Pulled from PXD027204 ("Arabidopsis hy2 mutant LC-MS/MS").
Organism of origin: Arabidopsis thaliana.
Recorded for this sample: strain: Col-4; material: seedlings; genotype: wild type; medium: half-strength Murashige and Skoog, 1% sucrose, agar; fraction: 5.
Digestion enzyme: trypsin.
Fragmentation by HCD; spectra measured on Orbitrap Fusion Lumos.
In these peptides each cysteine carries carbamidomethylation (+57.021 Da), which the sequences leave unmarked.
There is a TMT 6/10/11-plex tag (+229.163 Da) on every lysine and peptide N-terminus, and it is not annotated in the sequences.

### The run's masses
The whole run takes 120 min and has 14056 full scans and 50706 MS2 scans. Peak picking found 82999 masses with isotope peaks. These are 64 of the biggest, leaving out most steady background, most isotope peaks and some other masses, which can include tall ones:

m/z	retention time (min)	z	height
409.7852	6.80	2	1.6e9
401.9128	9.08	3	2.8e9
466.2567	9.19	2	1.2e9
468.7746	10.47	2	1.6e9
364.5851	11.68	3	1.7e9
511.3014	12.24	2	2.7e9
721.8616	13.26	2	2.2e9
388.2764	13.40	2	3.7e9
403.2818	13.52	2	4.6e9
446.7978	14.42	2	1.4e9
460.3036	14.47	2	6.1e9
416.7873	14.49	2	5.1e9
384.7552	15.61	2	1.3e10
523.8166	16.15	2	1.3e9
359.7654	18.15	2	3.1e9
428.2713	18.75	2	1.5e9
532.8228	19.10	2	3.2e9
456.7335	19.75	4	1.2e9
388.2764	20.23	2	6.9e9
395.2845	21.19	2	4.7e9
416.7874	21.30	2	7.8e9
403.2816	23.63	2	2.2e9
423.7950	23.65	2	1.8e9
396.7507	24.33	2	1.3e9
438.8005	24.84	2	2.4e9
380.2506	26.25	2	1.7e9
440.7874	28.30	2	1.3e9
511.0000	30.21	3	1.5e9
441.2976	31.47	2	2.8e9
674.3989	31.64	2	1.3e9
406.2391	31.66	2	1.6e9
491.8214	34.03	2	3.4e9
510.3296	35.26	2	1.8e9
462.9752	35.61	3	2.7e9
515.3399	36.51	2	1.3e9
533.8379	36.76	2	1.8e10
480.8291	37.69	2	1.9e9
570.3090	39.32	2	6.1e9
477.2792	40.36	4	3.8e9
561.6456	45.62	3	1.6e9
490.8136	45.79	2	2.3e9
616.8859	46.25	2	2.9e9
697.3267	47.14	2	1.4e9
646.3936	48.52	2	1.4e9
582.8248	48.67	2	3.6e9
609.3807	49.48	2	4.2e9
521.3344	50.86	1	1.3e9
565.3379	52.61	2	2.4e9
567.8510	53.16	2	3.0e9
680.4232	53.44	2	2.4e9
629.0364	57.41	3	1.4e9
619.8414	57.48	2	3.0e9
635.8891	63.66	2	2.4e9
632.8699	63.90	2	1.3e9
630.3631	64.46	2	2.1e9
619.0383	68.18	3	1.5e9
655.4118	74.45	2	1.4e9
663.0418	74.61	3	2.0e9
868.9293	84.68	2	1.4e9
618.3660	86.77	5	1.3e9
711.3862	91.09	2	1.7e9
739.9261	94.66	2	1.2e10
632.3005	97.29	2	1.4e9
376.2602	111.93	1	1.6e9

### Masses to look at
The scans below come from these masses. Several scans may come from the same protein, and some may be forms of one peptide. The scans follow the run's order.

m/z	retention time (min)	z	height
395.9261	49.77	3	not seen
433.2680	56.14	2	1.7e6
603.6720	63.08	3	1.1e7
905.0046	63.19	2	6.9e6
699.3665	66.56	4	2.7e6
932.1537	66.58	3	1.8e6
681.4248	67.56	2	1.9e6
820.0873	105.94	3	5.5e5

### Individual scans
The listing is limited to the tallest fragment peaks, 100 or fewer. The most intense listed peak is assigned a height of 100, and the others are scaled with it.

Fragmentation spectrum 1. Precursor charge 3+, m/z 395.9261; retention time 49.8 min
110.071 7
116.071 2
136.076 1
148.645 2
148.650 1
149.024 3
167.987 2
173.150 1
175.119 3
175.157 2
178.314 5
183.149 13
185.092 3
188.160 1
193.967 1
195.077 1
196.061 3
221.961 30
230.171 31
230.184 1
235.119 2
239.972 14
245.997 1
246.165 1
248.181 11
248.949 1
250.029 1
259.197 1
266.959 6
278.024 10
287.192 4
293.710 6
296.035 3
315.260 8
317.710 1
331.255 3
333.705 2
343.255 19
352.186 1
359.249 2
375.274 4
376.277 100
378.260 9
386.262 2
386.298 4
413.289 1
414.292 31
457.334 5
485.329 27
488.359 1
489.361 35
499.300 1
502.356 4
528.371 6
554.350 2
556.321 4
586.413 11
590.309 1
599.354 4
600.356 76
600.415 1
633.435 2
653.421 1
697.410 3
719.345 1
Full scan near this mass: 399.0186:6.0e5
Peptide: unidentified

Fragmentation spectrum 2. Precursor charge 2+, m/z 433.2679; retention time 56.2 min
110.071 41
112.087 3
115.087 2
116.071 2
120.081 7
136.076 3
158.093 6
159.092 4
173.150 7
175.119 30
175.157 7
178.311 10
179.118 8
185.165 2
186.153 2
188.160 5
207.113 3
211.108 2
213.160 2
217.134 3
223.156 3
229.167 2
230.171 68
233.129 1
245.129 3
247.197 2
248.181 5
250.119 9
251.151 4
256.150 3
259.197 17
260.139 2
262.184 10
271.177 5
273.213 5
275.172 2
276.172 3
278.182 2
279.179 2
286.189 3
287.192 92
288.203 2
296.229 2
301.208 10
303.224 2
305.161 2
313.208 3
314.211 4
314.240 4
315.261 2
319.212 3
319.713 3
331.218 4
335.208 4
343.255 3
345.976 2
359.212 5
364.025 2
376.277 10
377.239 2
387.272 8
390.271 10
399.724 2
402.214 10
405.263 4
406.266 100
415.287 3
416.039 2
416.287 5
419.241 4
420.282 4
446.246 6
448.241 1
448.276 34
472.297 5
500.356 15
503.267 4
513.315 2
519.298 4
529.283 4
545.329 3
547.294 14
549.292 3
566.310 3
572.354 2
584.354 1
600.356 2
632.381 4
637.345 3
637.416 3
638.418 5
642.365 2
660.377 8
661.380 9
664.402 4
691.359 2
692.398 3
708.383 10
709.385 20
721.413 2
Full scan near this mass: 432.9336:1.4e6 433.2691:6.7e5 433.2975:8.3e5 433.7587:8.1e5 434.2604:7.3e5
Peptide: no reliable match

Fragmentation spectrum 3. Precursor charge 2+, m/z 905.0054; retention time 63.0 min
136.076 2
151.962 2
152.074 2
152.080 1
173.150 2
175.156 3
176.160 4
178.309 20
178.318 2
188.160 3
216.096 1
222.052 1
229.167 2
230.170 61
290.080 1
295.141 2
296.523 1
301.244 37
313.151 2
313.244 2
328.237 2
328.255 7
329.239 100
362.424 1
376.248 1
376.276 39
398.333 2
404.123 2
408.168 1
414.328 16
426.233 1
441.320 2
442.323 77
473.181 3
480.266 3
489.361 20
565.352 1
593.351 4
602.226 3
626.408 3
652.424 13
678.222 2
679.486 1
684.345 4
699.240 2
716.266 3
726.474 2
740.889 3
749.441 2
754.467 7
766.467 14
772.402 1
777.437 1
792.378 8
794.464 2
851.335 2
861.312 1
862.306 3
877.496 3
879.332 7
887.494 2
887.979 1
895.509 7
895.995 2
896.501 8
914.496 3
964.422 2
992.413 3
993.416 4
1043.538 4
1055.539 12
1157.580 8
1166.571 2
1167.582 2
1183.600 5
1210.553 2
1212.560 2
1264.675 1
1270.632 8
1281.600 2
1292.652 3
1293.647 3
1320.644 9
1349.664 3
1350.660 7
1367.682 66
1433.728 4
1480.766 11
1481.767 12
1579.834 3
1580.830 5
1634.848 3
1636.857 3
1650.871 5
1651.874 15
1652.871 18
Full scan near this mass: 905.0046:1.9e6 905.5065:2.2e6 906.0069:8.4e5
Peptide: VIPSQCENYIK
Match confidence: almost certain, 99%
Runners-up: -
Protein: hypothetical protein (AT9943_LOCUS17021, A0A7G2F1H0)
Peak labels:
y1 376.276
y2 489.361
y3 652.424
y4 766.467
y5 895.509
y6 1055.539
y7 1183.600
y8 1270.632
y9 1367.682
y9++ 684.345
y10 1480.766
y10++ 740.889
b1 329.239
b2 442.323
b4 626.408
b5 754.467
b6 914.496
b7 1043.538
b8 1157.580
b9 1320.644
b10 1433.728
y4-NH3 749.441
y5-H2O 877.496
y7-NH3 1166.571
y9-H2O 1349.664
y9-NH3 1350.660
a1 301.244
a2 414.328
a5 726.474
a9 1292.652
precursor-H2O++ 895.995
int CE 290.080
int PSQ-H2O 295.141
int PSQ 313.151
int CEN 404.123
int IPSQ 426.233
int PSQC 473.181
int PSQCE 602.226
int PSQCEN 716.266
imm(Y) 136.076
whole tag 230.170
y7-NH3 13C 1167.582
a9 13C 1293.647
y10 13C 1481.767

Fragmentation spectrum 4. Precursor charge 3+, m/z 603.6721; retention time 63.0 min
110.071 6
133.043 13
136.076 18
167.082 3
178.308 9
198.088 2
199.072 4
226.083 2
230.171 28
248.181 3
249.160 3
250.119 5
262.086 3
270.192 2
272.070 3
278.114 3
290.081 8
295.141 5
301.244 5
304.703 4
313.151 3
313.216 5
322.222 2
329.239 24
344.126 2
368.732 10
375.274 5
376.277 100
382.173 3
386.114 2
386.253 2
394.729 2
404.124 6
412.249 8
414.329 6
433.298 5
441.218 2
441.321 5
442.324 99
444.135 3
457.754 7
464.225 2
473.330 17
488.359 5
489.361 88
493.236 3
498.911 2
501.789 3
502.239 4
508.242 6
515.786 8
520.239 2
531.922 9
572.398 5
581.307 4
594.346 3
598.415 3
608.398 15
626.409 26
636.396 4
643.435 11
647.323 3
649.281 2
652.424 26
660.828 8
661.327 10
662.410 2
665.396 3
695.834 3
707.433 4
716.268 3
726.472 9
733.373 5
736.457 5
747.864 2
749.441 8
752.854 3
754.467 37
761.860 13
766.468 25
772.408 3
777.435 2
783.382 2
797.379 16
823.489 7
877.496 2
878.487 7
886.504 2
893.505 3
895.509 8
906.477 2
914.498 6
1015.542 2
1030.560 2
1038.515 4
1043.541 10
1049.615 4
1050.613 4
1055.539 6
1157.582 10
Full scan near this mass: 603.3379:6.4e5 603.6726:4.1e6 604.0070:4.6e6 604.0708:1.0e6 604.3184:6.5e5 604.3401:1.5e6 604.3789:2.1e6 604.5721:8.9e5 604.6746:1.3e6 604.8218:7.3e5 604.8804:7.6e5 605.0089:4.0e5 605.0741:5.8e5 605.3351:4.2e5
Same neutral mass as scan 3, in a different charge state and at about the same time. Shared peaks include that scan's b7, b8, y1, y2, y3, y4, y5 and y6.
Peptide: VIPSQCENYIK
Match confidence: almost certain, 99%
Runners-up: -
Protein: hypothetical protein (AT9943_LOCUS17021, A0A7G2F1H0)
Peak labels:
y1 376.277
y2 489.361
y3 652.424
y4 766.468
y5 895.509
y6 1055.539
b1 329.239
b2 442.324
b4 626.409
b5 754.467
b6 914.498
b7 1043.541
b8 1157.582
y4-NH3 749.441
y5-H2O 877.496
y5-NH3 878.487
y6-NH3 1038.515
b4-H2O 608.398
b5-H2O 736.457
a1 301.244
a2 414.329
a4 598.415
a5 726.472
a6 886.504
a7 1015.542
int NY-CO 250.119
int CE-CO 262.086
int CE-H2O 272.070
int NY 278.114
int CE 290.081
int PSQ-H2O 295.141
int PSQ 313.151
int CEN-H2O 386.114
int CEN 404.124
int ENYI 520.239
int PSQCEN 716.268
imm(C(cam)) 133.043
imm(Y) 136.076
whole tag 230.171

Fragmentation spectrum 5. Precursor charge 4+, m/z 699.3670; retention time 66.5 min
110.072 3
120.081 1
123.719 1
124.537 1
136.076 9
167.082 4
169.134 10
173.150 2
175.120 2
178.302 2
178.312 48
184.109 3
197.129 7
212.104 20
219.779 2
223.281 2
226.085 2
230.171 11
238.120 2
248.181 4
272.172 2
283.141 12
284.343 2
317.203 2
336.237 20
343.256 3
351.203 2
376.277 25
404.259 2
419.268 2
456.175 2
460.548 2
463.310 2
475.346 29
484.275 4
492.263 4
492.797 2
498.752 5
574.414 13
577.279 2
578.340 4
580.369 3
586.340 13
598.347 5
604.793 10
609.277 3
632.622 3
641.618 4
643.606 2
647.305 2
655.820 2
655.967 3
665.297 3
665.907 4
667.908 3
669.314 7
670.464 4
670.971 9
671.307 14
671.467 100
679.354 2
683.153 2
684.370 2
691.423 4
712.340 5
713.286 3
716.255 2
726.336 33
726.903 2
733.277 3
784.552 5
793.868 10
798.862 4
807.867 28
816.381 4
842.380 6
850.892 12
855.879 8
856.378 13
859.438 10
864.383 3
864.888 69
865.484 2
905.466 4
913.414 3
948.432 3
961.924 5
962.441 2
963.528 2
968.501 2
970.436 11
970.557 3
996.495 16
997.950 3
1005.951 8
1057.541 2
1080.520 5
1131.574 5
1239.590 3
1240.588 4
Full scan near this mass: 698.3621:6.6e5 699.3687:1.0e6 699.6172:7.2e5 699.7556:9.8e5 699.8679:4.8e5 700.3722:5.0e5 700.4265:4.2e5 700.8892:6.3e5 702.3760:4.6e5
Peptide: IAGDTGDHPDENYNPNALPVVK
Match confidence: almost certain, 99%
Runners-up: -
Protein: Rhamnogalacturonase A/B/Epimerase-like pectate lyase domain-containing protein (AN1_LOCUS19115, A0A654FS51)
Peak labels:
y1 376.277
y2 475.346
y3 574.414
y4 671.467
y4++ 336.237
y5 784.552
b1 343.256
b4 586.340
b7 859.438
b8 996.495
b8++ 498.752
b10++ 604.793
b11++ 669.314
b12++ 726.336
b13++ 807.867
b14++ 864.888
b15++ 913.414
b16++ 970.436
b17++ 1005.951
b13-H2O++ 798.862
b14-H2O++ 855.879
b14-NH3++ 856.378
b16-NH3++ 961.924
a8 968.501
int PV-CO 169.134
int NP-CO 184.109
int PV 197.129
int NP 212.104
int PNA 283.141
int PDEN 456.175
int PDENYN 733.277
imm(H) 110.072
imm(Y) 136.076
whole tag 230.171

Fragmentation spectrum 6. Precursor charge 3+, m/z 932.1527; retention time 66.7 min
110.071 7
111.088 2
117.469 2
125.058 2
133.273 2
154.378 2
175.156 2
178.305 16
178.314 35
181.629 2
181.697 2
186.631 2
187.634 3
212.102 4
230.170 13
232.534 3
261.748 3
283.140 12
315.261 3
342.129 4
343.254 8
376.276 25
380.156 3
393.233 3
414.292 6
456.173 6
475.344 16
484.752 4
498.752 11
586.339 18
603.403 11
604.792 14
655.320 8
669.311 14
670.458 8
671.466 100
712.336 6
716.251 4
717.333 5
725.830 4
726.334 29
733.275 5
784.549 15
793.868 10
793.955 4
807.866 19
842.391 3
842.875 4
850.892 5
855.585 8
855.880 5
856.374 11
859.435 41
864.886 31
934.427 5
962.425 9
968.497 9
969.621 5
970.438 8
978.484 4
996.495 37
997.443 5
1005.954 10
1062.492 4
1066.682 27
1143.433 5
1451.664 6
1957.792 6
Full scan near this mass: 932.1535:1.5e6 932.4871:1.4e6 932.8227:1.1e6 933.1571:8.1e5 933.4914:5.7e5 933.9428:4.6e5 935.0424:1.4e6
Same neutral mass as scan 5, at another charge and at about the same time. Shared peaks include that scan's b13++, b14++, b16++, b17++, y1, y2, y4 and y5.
Peptide: IAGDTGDHPDENYNPNALPVVK
Match confidence: almost certain, 99%
Runners-up: -
Protein: Rhamnogalacturonase A/B/Epimerase-like pectate lyase domain-containing protein (AN1_LOCUS19115, A0A654FS51)
Peak labels:
y1 376.276
y2 475.344
y4 671.466
y5 784.549
y6 855.585
y7 969.621
y8 1066.682
b1 343.254
b2 414.292
b4 586.339
b7 859.435
b8 996.495
b8++ 498.752
b10++ 604.792
b11++ 669.311
b12 1451.664
b12++ 726.334
b13++ 807.866
b14++ 864.886
b16++ 970.438
b17++ 1005.954
b18++ 1062.492
b8-H2O 978.484
b12-H2O++ 717.333
b14-H2O++ 855.880
b14-NH3++ 856.374
b17-NH3++ 997.443
a1 315.261
a8 968.497
int NP 212.102
int PNA 283.140
int PDE 342.129
int PDEN 456.173
int PDENYN 733.275
imm(H) 110.071
whole tag 230.170

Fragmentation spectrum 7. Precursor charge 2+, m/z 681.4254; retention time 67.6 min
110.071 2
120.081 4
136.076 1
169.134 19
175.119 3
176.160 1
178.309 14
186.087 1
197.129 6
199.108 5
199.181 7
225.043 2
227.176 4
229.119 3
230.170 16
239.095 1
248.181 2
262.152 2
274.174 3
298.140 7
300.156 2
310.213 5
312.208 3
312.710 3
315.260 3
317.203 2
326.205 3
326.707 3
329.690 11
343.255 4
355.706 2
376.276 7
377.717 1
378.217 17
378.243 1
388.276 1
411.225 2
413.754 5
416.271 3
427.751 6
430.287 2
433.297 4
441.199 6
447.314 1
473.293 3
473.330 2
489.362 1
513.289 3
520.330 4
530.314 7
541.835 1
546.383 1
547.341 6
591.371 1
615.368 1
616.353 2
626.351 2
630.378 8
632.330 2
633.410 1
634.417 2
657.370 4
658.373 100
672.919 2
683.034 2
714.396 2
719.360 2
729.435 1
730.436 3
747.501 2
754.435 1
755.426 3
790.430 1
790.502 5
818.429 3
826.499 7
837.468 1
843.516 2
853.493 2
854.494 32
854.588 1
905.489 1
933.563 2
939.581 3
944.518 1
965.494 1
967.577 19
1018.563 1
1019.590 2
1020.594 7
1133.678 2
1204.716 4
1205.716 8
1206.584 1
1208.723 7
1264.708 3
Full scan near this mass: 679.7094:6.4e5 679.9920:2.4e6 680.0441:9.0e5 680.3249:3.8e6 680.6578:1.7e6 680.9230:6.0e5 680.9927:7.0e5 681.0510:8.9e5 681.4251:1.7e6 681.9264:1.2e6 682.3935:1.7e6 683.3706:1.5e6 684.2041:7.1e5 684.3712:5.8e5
Peptide: ISGELLSGK
Match confidence: highly likely, 90%
Runners-up: -
Protein: RNA polymerase II C-terminal domain phosphatase-like 3 (CPL3, Q8LL04)
Peak labels:
y1 376.276
y2 433.297
y3 520.330
y4 633.410
y8 1019.590
b1 343.255
b2 430.287
b4 616.353
b5 729.435
y2-NH3 416.271
a1 315.260
whole tag 230.170

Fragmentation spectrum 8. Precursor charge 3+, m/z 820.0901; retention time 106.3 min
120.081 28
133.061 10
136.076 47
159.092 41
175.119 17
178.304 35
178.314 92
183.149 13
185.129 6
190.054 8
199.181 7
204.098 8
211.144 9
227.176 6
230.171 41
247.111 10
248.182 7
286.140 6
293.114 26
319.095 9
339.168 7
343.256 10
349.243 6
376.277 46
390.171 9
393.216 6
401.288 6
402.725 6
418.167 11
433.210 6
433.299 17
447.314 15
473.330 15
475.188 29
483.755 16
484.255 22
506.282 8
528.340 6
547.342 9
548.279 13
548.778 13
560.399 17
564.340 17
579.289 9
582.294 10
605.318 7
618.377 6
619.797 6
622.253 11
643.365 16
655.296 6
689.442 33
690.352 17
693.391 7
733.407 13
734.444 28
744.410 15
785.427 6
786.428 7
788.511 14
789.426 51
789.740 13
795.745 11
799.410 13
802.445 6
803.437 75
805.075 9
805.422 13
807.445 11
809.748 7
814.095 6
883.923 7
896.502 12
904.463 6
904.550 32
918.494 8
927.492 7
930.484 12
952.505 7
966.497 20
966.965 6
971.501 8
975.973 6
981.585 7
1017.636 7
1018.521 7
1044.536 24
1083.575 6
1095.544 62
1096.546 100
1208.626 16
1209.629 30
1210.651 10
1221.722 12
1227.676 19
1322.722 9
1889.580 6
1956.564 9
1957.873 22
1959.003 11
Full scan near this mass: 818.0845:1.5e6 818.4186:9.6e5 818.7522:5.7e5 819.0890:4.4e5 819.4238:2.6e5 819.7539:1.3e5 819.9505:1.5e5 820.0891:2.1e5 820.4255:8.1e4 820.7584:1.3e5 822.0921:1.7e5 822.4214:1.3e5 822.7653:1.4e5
Peptide: AVQDTWNWPLIDPLPSYGR at M+1
Match confidence: more likely than not, 65%
Runners-up: AVQDTWN[+0.9840]WPLIDPLPSYGR (less likely, 20%)
Protein: Rhamnogalacturonase A/B/Epimerase-like pectate lyase domain-containing protein (AN1_LOCUS19115, A0A654FS51)
Peak labels (best match):
y1 175.119
y5 579.289
y7 789.426
y8 904.463
y11 1227.676
b3 528.340
b4 643.365
b5 744.410
b6 930.484
b7 1044.536
y11-NH3 1210.651
b15-NH3 1959.003
precursor-NH3+++ 814.095
imm(Y) 136.076
imm(W) 159.092
whole tag 230.171

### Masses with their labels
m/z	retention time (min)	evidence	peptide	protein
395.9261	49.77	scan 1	unknown	-
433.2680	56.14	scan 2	unknown	-
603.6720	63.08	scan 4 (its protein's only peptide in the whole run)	VIPSQCENYIK	hypothetical protein (A0A7G2F1H0) (rests on one peptide)
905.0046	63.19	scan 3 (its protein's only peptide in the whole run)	VIPSQCENYIK	hypothetical protein (A0A7G2F1H0) (rests on one peptide)
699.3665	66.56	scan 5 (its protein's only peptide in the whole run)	IAGDTGDHPDENYNPNALPVVK	Rhamnogalacturonase A/B/Epimerase-like pectate lyase domain-containing protein (A0A654FS51) (rests on one peptide)
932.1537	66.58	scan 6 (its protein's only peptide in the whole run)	IAGDTGDHPDENYNPNALPVVK	Rhamnogalacturonase A/B/Epimerase-like pectate lyase domain-containing protein (A0A654FS51) (rests on one peptide)
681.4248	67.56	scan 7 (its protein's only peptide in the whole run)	ISGELLSGK	CPL3 (rests on one peptide)
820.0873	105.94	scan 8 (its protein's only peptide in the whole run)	AVQDTWNWPLIDPLPSYGR at M+1 (uncertain)	Rhamnogalacturonase A/B/Epimerase-like pectate lyase domain-containing protein (A0A654FS51) (rests on one peptide)

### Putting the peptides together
- Scans 5, 6 and 8: 2 peptides of Rhamnogalacturonase A/B/Epimerase-like pectate lyase domain-containing protein (AN1_LOCUS19115, A0A654FS51). These scans cover residues 108-126 and 344-365 of its 444 residues.